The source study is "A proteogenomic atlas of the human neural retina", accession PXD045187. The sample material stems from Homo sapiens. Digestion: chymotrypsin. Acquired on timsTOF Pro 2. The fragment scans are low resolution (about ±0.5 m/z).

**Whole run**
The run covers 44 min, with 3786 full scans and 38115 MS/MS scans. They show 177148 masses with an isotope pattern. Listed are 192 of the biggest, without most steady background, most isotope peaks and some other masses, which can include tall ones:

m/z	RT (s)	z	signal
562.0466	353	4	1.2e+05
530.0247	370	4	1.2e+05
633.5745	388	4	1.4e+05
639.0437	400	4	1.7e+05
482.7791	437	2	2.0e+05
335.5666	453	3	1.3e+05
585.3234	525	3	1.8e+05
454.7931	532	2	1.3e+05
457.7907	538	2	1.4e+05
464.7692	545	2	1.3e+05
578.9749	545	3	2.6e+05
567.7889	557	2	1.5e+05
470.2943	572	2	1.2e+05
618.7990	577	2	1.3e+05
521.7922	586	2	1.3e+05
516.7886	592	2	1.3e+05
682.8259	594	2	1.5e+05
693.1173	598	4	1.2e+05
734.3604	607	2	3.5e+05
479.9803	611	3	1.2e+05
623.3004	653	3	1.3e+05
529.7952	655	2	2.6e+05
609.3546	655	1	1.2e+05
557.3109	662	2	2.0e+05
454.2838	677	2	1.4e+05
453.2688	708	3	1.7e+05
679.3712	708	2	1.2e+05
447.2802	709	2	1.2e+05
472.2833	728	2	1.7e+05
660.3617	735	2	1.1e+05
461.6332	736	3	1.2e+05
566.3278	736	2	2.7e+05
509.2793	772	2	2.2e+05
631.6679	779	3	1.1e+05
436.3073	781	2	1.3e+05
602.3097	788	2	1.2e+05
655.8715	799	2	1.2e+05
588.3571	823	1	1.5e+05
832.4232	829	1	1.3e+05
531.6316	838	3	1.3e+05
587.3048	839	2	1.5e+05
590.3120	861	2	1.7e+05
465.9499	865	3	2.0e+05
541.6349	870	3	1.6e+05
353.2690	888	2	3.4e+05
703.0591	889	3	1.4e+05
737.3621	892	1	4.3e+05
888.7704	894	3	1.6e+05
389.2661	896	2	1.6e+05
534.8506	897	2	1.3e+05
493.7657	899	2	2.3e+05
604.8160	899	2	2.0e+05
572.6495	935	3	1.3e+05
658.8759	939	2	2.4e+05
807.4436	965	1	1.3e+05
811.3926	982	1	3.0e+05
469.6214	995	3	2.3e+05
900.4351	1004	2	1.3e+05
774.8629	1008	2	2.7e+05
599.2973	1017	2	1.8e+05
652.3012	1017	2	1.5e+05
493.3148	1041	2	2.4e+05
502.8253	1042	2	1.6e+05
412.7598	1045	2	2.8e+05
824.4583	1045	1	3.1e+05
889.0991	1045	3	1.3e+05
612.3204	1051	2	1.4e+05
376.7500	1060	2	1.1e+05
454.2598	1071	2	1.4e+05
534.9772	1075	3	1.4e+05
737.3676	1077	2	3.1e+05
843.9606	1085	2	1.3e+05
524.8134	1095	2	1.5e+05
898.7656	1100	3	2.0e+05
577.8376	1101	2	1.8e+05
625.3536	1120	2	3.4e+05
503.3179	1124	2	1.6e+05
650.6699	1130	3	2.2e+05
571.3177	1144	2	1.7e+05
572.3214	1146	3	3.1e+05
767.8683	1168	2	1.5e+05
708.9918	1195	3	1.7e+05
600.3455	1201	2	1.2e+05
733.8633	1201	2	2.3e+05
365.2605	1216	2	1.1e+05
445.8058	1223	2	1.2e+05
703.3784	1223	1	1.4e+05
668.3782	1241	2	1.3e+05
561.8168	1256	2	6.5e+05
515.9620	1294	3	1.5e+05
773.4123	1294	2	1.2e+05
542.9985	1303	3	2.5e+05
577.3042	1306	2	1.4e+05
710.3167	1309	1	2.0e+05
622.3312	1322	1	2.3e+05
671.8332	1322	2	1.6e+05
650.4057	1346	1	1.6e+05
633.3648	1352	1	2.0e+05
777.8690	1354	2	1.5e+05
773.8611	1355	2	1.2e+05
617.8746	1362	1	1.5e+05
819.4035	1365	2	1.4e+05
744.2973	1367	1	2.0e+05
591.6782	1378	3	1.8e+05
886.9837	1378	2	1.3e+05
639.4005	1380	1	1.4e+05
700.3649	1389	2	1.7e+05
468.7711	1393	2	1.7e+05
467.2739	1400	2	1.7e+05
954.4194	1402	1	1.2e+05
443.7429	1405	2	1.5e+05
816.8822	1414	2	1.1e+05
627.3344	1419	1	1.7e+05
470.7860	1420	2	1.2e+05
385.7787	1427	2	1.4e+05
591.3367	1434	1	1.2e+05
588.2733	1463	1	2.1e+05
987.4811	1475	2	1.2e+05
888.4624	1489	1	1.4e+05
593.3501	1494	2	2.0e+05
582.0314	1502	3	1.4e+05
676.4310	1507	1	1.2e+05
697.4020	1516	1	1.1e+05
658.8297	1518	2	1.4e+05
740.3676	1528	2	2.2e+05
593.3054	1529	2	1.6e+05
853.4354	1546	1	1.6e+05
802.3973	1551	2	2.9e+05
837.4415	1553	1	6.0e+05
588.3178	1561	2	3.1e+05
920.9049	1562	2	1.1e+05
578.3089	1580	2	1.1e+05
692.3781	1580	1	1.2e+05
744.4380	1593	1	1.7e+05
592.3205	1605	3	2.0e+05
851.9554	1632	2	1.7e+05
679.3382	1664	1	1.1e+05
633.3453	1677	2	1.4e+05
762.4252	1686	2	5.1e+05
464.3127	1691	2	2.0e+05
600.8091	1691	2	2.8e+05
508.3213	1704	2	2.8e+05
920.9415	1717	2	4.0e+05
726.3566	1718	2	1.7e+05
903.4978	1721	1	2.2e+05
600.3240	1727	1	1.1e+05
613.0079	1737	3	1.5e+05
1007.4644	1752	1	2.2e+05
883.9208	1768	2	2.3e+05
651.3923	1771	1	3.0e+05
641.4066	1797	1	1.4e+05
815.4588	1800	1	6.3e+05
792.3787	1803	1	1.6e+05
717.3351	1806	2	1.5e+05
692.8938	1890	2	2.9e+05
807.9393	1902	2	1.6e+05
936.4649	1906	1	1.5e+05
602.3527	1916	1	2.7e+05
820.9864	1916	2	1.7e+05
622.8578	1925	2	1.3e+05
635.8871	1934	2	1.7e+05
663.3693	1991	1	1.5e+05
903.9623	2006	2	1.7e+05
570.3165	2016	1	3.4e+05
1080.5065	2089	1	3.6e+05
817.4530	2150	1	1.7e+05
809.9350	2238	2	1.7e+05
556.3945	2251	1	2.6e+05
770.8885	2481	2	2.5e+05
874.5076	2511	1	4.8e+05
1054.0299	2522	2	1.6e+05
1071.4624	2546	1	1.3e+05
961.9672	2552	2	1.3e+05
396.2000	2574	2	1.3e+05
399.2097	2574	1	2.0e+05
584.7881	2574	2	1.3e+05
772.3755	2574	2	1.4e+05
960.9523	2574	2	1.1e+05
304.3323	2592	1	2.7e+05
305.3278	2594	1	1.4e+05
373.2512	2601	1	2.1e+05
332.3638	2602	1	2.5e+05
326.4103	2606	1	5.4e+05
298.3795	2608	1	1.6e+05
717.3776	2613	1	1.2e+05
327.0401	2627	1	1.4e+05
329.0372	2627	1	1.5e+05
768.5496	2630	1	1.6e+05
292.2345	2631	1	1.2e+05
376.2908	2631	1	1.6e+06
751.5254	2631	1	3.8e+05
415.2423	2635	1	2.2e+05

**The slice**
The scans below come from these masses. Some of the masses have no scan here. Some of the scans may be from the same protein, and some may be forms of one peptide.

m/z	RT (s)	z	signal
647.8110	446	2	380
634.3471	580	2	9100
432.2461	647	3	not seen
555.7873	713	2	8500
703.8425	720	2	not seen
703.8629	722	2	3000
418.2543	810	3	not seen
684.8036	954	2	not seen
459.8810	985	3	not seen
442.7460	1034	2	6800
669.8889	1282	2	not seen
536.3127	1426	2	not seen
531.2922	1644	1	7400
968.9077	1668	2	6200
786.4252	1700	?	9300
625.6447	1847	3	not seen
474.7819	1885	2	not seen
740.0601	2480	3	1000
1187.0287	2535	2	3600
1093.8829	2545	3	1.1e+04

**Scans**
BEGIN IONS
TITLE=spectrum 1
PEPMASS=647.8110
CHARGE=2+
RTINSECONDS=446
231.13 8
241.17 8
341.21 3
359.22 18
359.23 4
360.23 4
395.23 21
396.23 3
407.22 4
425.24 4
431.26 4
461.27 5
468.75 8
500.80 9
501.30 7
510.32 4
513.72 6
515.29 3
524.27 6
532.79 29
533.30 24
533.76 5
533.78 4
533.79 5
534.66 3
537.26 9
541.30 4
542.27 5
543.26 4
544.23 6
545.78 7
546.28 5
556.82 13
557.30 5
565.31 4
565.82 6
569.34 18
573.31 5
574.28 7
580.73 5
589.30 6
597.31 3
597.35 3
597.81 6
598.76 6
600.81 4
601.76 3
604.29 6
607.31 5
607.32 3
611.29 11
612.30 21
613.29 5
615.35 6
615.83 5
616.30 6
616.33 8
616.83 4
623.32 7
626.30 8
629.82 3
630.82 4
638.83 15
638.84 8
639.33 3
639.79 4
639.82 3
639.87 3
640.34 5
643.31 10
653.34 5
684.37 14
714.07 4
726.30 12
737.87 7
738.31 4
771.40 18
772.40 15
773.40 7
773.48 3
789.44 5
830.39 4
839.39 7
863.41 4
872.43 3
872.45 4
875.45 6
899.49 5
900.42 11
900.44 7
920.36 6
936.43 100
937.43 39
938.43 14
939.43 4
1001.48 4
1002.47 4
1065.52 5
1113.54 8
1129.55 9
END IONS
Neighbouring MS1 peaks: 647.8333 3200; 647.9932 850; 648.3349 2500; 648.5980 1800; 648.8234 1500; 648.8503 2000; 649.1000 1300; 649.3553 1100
Peaks accounted for:
y8	936.43
y8 isotope	937.43
y9++	532.79
y3	395.23
b7	771.40
b5	569.34
b3	359.22
prec-H2O++	638.83
b6	684.37
y6	726.30
b8	900.42
y5	611.29
b10	1129.55
b2	231.13
y7	839.39
y4	524.27
b9	1001.48
y3 isotope	396.23
b3-H2O	341.21
Proposed sequence: TEKPIDSETKM[Oxidation], probability 0.99
From: Excitatory amino acid transporter 1 (SLC1A3, P43003)

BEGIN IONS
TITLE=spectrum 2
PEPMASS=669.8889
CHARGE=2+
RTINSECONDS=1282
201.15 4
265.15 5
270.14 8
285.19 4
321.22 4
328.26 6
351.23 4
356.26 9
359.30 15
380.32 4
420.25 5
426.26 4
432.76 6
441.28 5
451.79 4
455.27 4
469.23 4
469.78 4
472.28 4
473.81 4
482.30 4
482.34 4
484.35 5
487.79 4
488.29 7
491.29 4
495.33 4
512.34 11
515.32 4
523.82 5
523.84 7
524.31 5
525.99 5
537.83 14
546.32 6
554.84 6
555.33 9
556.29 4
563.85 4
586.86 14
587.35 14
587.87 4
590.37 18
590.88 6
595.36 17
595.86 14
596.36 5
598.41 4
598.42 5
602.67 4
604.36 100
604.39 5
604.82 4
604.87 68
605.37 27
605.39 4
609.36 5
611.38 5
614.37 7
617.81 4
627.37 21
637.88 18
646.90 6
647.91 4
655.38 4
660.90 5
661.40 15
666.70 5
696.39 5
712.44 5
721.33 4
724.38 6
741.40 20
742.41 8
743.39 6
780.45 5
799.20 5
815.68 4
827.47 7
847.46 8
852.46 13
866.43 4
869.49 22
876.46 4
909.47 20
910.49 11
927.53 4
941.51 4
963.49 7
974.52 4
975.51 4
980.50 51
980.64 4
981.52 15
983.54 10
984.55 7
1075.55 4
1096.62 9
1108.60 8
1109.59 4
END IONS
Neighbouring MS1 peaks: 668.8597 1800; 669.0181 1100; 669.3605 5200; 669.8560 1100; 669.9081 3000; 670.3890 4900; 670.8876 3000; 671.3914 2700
Peaks accounted for:
b12++	604.36
b10	980.50
b6	627.37
b7	741.40
b9	909.47
y3	359.30
b5	512.34
b9 isotope	910.49
y10	983.54
b3	356.26
y11	1096.62
b11	1108.60
b7 isotope	742.41
b10-NH3	963.49
y8	827.47
y10 isotope	984.55
a3	328.26
b7-NH3	724.38
y7	712.44
y6	598.42
b6-H2O	609.36
b11 isotope	1109.59
b5-NH3	495.33
Proposed sequence: KNIGVDNPAAKVL, probability 0.99
From: T-complex protein 1 subunit beta (CCT2, P78371)

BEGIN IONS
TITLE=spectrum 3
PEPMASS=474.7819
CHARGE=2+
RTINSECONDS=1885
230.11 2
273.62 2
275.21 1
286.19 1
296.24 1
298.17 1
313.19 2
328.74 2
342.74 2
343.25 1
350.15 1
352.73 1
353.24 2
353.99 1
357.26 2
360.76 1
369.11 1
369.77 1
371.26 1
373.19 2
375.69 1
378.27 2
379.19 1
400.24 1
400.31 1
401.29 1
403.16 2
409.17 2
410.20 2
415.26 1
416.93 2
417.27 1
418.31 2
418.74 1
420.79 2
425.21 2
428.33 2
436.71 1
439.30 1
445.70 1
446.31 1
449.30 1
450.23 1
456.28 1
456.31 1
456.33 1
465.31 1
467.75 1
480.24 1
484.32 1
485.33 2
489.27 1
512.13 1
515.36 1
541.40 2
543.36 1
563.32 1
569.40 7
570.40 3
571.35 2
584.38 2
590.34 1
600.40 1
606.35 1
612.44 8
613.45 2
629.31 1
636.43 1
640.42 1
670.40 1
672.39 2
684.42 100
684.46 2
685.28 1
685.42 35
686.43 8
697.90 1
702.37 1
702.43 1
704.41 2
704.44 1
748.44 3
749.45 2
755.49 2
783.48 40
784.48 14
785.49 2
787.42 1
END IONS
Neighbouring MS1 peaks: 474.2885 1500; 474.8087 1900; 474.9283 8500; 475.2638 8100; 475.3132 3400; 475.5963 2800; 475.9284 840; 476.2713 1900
Peaks accounted for: none
Proposed sequence: no reliable match

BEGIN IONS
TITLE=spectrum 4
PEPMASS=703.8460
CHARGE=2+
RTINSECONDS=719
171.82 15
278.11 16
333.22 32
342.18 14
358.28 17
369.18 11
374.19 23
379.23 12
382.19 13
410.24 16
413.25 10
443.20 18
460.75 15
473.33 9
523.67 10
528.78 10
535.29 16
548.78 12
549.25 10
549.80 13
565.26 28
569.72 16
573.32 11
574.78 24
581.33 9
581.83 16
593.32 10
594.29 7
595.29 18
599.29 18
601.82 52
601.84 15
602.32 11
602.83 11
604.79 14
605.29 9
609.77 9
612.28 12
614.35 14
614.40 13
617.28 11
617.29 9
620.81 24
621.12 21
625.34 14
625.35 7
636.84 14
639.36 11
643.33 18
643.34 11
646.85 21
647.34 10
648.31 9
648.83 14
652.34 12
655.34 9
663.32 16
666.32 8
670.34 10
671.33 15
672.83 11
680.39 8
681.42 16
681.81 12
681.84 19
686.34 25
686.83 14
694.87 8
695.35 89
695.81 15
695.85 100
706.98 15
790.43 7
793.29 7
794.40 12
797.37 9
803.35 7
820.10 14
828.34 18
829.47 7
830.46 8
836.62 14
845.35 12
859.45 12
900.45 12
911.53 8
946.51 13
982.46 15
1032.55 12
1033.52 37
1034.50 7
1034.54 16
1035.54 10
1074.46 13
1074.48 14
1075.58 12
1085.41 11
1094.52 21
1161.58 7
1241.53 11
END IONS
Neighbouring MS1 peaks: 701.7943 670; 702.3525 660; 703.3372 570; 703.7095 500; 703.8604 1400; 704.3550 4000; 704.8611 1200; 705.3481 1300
Peaks accounted for:
b11++	601.82
y9	1033.52
y2	333.22
b3	374.19
b4-H2O	443.20
b8-NH3	828.34
b6-H2O	599.29
b10	1074.48
y8 or b9	946.51
b8	845.35
b6	617.28
prec-H2O++	694.87
b8-NH3 isotope	829.47
y9 isotope	1034.50
y10	1161.58
y6	790.43
Proposed sequence: NMQSGVNNTKKW, probability 0.99
From: NADH dehydrogenase [ubiquinone] iron-sulfur protein 4, mitochondrial (NDUFS4, O43181)

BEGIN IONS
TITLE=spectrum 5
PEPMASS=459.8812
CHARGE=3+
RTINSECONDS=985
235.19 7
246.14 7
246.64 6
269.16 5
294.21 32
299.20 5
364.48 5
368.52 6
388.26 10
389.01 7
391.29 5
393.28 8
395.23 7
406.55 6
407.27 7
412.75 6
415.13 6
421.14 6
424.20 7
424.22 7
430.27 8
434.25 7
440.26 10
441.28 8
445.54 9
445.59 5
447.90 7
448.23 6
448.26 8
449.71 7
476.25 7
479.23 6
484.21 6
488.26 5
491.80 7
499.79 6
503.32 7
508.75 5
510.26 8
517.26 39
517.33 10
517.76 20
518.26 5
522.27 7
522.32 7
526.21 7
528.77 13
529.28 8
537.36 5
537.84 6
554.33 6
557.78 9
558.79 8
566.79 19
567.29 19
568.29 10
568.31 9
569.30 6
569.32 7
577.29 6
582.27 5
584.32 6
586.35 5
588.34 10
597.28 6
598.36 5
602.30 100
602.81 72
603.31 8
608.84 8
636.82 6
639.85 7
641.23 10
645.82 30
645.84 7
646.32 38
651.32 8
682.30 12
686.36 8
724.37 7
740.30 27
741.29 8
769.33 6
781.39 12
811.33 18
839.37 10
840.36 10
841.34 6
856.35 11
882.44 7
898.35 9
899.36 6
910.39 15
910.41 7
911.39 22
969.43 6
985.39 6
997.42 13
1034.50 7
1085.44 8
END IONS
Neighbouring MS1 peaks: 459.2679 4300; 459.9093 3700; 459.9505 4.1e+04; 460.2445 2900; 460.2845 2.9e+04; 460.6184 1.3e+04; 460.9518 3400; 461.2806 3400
Peaks accounted for:
y11++	602.30
y9++	517.26
y2	294.21
y12++	645.82
y10++	566.79
y7	781.39
b9	856.35
y10-H2O++	557.78
y3	393.28
y6	724.37
y4	522.27
b3	246.14
b10	985.39
b6	597.28
Proposed sequence: SSAVDHGSDEVKF, probability 0.99
From: T-complex protein 1 subunit beta (CCT2, P78371)

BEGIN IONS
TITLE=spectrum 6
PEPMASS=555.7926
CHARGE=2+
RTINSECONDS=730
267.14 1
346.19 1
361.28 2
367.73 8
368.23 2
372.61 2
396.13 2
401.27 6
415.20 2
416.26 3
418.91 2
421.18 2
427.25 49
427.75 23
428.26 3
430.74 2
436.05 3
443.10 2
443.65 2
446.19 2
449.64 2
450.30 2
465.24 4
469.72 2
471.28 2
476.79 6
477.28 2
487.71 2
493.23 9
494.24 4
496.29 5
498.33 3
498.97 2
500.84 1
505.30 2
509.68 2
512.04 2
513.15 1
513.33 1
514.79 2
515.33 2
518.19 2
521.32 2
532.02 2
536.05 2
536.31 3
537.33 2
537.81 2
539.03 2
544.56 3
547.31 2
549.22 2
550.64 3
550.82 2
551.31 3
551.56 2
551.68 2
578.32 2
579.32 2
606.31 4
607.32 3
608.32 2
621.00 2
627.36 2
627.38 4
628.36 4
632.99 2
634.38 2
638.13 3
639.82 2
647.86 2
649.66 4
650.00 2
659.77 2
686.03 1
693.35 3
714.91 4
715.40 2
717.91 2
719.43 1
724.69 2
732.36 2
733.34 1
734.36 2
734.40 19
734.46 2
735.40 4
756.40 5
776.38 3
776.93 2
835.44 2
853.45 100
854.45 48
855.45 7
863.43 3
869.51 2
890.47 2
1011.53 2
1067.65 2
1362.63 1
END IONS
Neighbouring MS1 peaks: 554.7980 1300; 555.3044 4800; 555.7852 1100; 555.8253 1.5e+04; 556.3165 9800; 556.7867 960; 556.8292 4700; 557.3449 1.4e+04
Peaks accounted for:
y7	853.45
y7++	427.25
y7 isotope	854.45
y8++	476.79
y6	756.40
y5	627.38
b8	863.43
y4	498.33
y3	361.28
Proposed sequence: TGVPEEHIKT, probability 0.99
From: NADH dehydrogenase [ubiquinone] iron-sulfur protein 4, mitochondrial (NDUFS4, O43181)

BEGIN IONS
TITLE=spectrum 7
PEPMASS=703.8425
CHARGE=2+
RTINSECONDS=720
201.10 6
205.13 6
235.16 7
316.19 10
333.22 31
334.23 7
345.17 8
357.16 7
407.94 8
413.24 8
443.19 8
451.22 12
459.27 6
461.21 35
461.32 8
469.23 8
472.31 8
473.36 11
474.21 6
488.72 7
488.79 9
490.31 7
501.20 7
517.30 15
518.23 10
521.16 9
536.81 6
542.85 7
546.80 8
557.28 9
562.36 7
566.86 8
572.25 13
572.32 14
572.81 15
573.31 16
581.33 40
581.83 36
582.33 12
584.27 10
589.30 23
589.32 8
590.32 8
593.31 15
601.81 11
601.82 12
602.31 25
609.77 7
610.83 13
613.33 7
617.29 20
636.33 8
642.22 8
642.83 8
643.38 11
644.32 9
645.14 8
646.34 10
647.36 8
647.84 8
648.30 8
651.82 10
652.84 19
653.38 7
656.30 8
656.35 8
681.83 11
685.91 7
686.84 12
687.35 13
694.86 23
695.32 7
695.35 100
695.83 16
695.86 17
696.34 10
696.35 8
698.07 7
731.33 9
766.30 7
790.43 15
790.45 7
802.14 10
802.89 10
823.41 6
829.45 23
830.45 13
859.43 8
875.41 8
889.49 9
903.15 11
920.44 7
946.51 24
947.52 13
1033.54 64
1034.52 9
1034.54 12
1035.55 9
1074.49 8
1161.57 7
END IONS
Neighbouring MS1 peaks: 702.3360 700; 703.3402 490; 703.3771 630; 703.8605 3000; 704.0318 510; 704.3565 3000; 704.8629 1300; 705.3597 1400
The same precursor as scan 4 and at about the same time. The peaks in common include that scan's b6, b10, y2, y6, y9 and y10.
Peaks accounted for:
y9	1033.54
y10++	581.33
y2	333.22
y8	946.51
prec-H2O++	694.86
a6	589.30
b6	617.29
y6	790.43
y9++	517.30
y8 isotope	947.52
b5	518.23
y2-NH3	316.19
b7	731.33
y7	889.49
y9 isotope	1034.52
b4-H2O	443.19
b10	1074.49
y3	461.32
y10	1161.57
b3-NH3	357.16
a5	490.31
y4	562.36
b5-NH3	501.20
y1	205.13
Proposed sequence: NMQSGVNNTKKW, probability 0.99
From: NADH dehydrogenase [ubiquinone] iron-sulfur protein 4, mitochondrial (NDUFS4, O43181)

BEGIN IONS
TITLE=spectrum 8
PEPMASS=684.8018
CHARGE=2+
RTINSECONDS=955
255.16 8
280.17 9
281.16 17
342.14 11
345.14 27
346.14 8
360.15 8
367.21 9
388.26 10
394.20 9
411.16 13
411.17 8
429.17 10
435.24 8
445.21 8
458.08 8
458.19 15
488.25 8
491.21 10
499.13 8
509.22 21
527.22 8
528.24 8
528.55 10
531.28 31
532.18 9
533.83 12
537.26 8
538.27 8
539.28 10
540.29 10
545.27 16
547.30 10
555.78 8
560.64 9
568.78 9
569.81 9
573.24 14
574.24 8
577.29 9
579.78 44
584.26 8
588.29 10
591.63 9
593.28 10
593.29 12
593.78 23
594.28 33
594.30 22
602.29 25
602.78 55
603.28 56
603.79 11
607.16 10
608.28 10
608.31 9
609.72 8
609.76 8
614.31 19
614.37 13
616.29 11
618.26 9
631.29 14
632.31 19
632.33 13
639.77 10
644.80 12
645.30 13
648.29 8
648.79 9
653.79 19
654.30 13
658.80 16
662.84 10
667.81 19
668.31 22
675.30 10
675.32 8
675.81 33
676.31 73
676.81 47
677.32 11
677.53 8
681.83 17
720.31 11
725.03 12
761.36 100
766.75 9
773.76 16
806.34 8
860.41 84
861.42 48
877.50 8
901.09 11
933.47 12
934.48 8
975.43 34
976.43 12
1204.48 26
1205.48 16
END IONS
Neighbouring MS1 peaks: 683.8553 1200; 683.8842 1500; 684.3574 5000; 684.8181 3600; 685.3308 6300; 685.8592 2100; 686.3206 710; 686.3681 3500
Peaks accounted for:
b7	761.36
b8	860.41
b8 isotope	861.42
b9	975.43
prec-H2O++	675.81
b5	531.28
a3	345.14
y4	509.22
b6	632.31
b6-H2O	614.31
b9 isotope	976.43
y6-NH3	720.31
y4-H2O	491.21
y5	608.28
y3	394.20
b5 isotope	532.18
y2	280.17
b9++	488.25
Proposed sequence: SERSATEVDNNF, probability 0.99
From: Pre-mRNA 3'-end-processing factor FIP1 (FIP1L1, Q6UN15)

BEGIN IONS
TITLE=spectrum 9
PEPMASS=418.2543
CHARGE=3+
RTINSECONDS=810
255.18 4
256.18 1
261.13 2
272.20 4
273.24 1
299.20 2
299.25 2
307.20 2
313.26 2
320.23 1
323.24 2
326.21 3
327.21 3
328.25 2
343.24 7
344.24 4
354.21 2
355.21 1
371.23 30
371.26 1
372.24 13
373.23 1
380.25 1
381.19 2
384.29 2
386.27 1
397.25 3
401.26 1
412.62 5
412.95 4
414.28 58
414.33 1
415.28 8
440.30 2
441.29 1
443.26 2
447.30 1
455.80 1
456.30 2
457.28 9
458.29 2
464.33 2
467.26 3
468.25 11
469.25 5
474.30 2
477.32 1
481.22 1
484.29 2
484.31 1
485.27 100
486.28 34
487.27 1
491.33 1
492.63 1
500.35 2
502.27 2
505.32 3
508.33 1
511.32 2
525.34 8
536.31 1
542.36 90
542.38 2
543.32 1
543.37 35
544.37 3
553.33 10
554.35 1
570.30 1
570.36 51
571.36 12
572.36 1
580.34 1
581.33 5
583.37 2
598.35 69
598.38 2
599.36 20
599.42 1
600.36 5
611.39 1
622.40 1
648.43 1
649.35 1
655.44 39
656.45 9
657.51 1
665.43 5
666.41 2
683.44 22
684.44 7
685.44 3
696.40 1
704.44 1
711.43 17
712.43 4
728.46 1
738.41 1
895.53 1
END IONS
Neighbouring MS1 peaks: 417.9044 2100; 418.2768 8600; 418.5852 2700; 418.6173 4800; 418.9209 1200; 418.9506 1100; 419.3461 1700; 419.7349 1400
Peaks accounted for:
b4	485.27
y5	542.36
b5	598.35
y4	414.28
y6	655.44
b4 isotope	486.28
b3	371.23
a6	683.44
b6	711.43
b4-NH3	468.25
a4	457.28
y6 isotope	656.45
y5-NH3	525.34
b5-NH3	581.33
y2	272.20
y2-NH3	255.18
b6 isotope	712.43
b4-H2O	467.26
y4-NH3	397.25
y3-NH3	326.21
Proposed sequence: RVDNIIKAAPR, probability 0.99
From: T-complex protein 1 subunit beta (CCT2, P78371)

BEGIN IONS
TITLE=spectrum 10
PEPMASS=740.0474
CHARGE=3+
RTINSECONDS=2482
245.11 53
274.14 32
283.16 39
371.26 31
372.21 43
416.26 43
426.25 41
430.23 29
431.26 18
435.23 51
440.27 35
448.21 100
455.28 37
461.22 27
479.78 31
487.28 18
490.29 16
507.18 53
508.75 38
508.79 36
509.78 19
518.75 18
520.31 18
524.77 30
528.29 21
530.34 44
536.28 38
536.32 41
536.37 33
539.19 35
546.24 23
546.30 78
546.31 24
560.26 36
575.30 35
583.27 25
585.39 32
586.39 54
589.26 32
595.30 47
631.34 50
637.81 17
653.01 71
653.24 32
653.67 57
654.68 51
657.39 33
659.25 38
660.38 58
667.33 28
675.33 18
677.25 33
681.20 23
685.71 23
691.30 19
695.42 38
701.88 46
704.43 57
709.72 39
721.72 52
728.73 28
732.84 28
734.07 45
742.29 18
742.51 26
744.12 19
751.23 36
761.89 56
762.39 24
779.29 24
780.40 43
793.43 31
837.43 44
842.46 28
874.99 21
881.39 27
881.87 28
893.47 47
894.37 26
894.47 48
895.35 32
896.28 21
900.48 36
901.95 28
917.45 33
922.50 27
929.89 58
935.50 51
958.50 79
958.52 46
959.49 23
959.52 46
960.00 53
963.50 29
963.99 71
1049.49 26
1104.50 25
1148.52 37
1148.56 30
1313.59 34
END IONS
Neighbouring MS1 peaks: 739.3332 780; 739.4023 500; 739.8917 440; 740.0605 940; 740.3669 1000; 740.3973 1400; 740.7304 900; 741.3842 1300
Peaks accounted for:
y8	958.50
b5	546.30
y15++	893.47
prec-H2O+++	734.07
y14++	837.43
y3	416.26
y13++	780.40
y9++	536.32
b9++	508.75
b12++ or b6	659.25
y5	657.39
b8	917.45
b16++	901.95
b5-H2O	528.29
Proposed sequence: GSC[Carbamidomethyl]KLIEEVMIGEDKLIHF, probability 0.90
From: T-complex protein 1 subunit beta (CCT2, P78371)

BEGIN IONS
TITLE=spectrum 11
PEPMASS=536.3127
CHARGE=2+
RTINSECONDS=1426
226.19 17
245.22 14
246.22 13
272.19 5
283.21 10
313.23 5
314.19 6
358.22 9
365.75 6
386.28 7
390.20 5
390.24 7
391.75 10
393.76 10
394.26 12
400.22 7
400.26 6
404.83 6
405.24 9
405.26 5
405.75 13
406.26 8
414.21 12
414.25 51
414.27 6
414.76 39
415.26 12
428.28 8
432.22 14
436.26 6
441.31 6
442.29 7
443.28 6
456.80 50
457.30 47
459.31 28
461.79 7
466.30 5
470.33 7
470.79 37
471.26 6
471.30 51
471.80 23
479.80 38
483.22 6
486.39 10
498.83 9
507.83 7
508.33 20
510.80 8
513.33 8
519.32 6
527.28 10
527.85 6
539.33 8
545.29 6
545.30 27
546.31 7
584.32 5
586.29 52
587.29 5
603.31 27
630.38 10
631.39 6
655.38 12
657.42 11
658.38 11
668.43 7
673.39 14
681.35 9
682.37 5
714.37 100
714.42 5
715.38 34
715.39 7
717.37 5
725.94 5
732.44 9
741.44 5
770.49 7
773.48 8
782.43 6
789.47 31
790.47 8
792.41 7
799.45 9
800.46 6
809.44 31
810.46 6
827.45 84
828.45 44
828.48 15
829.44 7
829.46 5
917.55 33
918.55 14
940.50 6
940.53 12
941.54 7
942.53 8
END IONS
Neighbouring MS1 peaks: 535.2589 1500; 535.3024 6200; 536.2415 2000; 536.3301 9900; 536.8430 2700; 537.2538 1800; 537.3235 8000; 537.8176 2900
Peaks accounted for:
b7	714.37
b8	827.45
b6	586.29
b8++	414.25
b5	471.30
b8 isotope	828.45
b9++	470.79
y8	917.55
y7	789.47
b8-H2O	809.44
y8++	459.31
y8 isotope	918.55
y2	245.22
b9	940.53
b3	283.21
y4	486.39
prec-H2O++	527.28
a8	799.45
y3	358.22
y6	732.44
y7 isotope	790.47
b9 isotope	941.54
b6 isotope	587.29
Proposed sequence: GPKGMDKILL, probability 0.99
From: T-complex protein 1 subunit beta (CCT2, P78371)

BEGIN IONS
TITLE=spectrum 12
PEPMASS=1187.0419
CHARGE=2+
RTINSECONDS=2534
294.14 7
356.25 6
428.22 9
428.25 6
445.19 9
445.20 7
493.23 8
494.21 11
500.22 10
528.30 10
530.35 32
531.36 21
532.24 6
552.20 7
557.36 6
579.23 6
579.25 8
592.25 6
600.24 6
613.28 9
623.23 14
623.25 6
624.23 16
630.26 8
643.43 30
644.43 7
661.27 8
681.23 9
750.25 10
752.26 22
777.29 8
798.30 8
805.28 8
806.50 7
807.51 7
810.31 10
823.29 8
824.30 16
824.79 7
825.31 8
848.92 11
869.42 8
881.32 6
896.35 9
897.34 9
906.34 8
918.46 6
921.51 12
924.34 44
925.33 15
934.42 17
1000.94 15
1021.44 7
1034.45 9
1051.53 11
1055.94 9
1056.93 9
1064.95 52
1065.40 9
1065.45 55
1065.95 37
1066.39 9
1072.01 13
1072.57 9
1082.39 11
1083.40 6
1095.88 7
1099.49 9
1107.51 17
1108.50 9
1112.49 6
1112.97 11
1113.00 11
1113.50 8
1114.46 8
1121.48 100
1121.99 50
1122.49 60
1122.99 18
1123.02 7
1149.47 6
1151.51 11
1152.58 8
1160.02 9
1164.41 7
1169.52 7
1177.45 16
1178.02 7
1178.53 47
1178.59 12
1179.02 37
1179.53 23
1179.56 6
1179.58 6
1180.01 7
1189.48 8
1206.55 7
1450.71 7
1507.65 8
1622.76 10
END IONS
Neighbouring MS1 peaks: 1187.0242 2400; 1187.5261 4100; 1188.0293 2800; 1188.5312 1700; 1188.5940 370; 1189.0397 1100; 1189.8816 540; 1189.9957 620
Peaks accounted for:
b19++	1121.48
b18++	1065.45
b8	924.34
prec-NH3++	1179.02
y4	530.35
y5	643.43
b6	752.26
b11-H2O	1177.45
b8 isotope	925.33
b5	623.23
y7	921.51
b4	494.21
b10	1082.39
y19++	1151.51
a8	896.35
b7	823.29
b8-H2O	906.34
b7-H2O	805.28
y5 isotope	644.43
prec-H2O++	1178.02
y6	806.50
b10 isotope	1083.40
y3-H2O	356.25
Proposed sequence: AC[Carbamidomethyl]FDEEATGTIQEDYLRELL, probability 0.99
From: Myosin regulatory light chain 12B (MYL12B, O14950) (or a close relative)

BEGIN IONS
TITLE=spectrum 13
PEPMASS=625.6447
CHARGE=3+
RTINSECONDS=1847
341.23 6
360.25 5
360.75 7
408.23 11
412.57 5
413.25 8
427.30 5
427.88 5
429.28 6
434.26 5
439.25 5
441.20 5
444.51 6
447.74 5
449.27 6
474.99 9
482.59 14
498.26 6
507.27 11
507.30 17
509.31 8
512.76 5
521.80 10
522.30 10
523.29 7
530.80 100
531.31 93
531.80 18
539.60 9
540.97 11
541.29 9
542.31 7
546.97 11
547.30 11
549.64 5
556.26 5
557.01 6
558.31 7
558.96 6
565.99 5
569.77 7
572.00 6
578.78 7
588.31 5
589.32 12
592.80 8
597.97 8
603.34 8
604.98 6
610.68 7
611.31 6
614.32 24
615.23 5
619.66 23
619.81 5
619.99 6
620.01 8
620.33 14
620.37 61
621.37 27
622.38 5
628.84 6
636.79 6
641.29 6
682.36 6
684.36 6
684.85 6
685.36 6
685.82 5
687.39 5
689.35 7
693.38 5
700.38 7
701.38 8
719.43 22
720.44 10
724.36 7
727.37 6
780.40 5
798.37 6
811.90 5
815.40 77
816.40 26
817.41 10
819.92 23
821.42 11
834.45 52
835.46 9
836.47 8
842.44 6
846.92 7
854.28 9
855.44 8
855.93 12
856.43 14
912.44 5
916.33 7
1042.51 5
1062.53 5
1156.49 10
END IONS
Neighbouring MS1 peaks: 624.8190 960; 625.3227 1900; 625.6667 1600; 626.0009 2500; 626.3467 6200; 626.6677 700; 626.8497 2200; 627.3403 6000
Peaks accounted for:
y9++	530.80
b8	815.40
y5	620.37
y7	834.45
y5 isotope	621.37
b15++	819.92
y6	719.43
y4	507.30
y8++	482.59
b8++	408.23
y6 isotope	720.44
b11	1156.49
y7 isotope	835.46
y6-H2O	701.38
y5-NH3	603.34
b11++	578.78
b7	700.38
y13++	724.36
b7-H2O	682.36
b13++	684.85
b9	912.44
y10++	588.31
Proposed sequence: GEKLNGTDPEDVIRNAF, probability 0.99
From: Myosin regulatory light chain 12B (MYL12B, O14950) (or a close relative)

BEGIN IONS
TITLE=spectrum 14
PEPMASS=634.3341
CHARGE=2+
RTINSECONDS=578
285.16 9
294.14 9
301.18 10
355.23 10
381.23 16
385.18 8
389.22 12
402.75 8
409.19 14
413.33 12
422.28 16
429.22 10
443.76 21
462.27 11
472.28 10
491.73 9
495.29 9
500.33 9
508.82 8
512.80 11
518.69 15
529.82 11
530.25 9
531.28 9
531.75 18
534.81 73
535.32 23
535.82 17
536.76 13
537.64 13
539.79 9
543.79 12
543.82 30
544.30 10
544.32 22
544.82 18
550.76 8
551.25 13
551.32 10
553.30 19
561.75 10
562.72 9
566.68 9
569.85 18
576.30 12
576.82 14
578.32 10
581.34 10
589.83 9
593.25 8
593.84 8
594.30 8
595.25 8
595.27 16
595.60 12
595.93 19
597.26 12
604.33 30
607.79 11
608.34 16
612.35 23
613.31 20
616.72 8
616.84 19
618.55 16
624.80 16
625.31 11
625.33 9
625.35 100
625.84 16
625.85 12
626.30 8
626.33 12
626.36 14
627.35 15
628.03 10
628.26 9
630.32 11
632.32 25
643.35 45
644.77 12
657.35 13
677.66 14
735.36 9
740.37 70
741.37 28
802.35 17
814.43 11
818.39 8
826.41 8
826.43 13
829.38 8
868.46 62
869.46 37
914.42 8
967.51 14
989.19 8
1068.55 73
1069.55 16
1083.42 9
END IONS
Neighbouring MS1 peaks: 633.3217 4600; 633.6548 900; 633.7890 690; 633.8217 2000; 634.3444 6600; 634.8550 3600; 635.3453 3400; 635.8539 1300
Peaks accounted for:
y9	1068.55
y9++	534.81
y6	740.37
y7	868.46
b6	643.35
y7 isotope	869.46
y6 isotope	741.37
y5-NH3	608.34
y8	967.51
b3	301.18
Proposed sequence: AQTVKDSRTVY, probability 0.99
From: T-complex protein 1 subunit beta (CCT2, P78371)

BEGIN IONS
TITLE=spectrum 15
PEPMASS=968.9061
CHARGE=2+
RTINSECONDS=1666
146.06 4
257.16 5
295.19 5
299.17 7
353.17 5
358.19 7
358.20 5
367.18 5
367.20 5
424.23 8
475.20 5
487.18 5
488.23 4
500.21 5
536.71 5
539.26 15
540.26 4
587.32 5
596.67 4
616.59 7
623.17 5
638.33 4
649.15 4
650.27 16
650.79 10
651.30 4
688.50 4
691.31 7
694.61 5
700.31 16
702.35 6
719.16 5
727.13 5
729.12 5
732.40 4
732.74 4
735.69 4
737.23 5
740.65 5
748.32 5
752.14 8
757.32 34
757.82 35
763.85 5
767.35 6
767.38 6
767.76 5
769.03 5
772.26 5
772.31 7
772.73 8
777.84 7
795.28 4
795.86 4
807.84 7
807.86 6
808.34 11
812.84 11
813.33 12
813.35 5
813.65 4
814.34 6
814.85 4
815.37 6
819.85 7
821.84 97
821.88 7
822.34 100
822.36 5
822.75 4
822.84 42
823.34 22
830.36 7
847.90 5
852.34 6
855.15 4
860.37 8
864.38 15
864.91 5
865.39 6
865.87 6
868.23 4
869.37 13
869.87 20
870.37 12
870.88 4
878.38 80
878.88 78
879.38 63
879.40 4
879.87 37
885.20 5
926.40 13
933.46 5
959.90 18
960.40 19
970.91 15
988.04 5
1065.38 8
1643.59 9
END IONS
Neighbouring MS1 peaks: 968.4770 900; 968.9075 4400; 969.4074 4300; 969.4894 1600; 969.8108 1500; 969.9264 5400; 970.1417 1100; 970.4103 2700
Peaks accounted for:
b14++	821.84
b15++ or y7-H2O	878.38
b13++	757.32
prec-H2O++	959.90
a6 or b11++	650.27
y4	539.26
b8	926.40
b15-H2O++	869.37
b14-H2O++	812.84
b7-NH3	808.34
y3	424.23
y6	767.38
y2	295.19
y4 isotope	540.26
y5	638.33
Proposed sequence: TTM[Oxidation]GDRFTDEEVDELY, probability 0.99
From: Myosin regulatory light chain 12B (MYL12B, O14950) (or a close relative)

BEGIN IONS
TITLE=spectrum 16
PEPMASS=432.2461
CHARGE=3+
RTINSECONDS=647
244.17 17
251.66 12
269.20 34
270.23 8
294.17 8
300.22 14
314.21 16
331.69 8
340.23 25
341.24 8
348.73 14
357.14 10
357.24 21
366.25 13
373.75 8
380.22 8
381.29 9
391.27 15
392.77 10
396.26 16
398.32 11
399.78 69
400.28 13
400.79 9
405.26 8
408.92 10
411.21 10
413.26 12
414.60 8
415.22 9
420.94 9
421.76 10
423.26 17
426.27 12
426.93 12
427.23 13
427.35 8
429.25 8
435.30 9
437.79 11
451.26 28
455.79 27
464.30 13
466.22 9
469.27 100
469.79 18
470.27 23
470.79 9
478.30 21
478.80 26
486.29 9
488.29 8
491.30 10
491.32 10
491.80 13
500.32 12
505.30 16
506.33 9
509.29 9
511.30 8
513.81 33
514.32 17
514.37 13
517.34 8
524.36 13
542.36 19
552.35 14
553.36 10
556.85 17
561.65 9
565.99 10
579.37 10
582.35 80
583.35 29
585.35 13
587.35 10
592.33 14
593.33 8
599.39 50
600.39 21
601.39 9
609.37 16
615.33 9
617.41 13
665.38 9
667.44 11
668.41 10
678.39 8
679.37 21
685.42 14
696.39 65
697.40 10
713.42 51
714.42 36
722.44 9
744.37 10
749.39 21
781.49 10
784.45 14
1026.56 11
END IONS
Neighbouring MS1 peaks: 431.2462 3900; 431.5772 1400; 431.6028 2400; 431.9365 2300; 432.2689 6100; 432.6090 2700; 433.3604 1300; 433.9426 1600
Peaks accounted for:
y4	469.27
y5	582.35
y6	696.39
b7	713.42
b6	599.39
y2	269.20
y5 isotope	583.35
y4-H2O	451.26
y3	340.23
b6 isotope	600.39
b7++	357.24
b9++	478.30
b5	542.36
b6++	300.22
b5-H2O	524.36
b3	398.32
b10	1026.56
y6 isotope	697.40
y8++	420.94
b3-NH3	381.29
Proposed sequence: RLKGSGNLEAIH, probability 0.99
From: T-complex protein 1 subunit beta (CCT2, P78371)

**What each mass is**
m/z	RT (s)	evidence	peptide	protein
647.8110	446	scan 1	TEKPIDSETKM[Oxidation]	SLC1A3
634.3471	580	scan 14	AQTVKDSRTVY	CCT2
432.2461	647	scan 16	RLKGSGNLEAIH	CCT2
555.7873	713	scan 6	TGVPEEHIKT	NDUFS4
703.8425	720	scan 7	NMQSGVNNTKKW	NDUFS4
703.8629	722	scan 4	NMQSGVNNTKKW	NDUFS4
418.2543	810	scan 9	RVDNIIKAAPR	CCT2
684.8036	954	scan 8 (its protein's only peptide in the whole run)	SERSATEVDNNF	FIP1L1 (rests on one peptide)
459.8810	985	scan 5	SSAVDHGSDEVKF	CCT2
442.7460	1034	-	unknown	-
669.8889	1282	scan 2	KNIGVDNPAAKVL	CCT2
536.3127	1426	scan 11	GPKGMDKILL	CCT2
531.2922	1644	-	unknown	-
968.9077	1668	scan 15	TTM[Oxidation]GDRFTDEEVDELY	MYL12B (or a close relative)
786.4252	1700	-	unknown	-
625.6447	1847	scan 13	GEKLNGTDPEDVIRNAF	MYL12B (or a close relative)
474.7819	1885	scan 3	unknown	-
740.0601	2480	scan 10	GSC[Carbamidomethyl]KLIEEVMIGEDKLIHF	CCT2
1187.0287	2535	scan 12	AC[Carbamidomethyl]FDEEATGTIQEDYLRELL	MYL12B (or a close relative)
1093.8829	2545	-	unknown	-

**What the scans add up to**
- Scans 2, 5, 9, 10, 11, 14 and 16: 7 peptides of T-complex protein 1 subunit beta (CCT2, P78371). These scans cover residues 44-53, 72-84, 143-155, 189-200, 344-362, 398-408 and 516-526 of its 535 residues.
- Scans 4, 6 and 7: 2 peptides of NADH dehydrogenase [ubiquinone] iron-sulfur protein 4, mitochondrial (NDUFS4, O43181). These scans cover residues 65-74 and 86-97 of its 175 residues.
- Scans 12, 13 and 15: 3 peptides of Myosin regulatory light chain 12B (MYL12B, O14950). These scans cover residues 91-143 of its 172 residues. Each could also come from a close relative.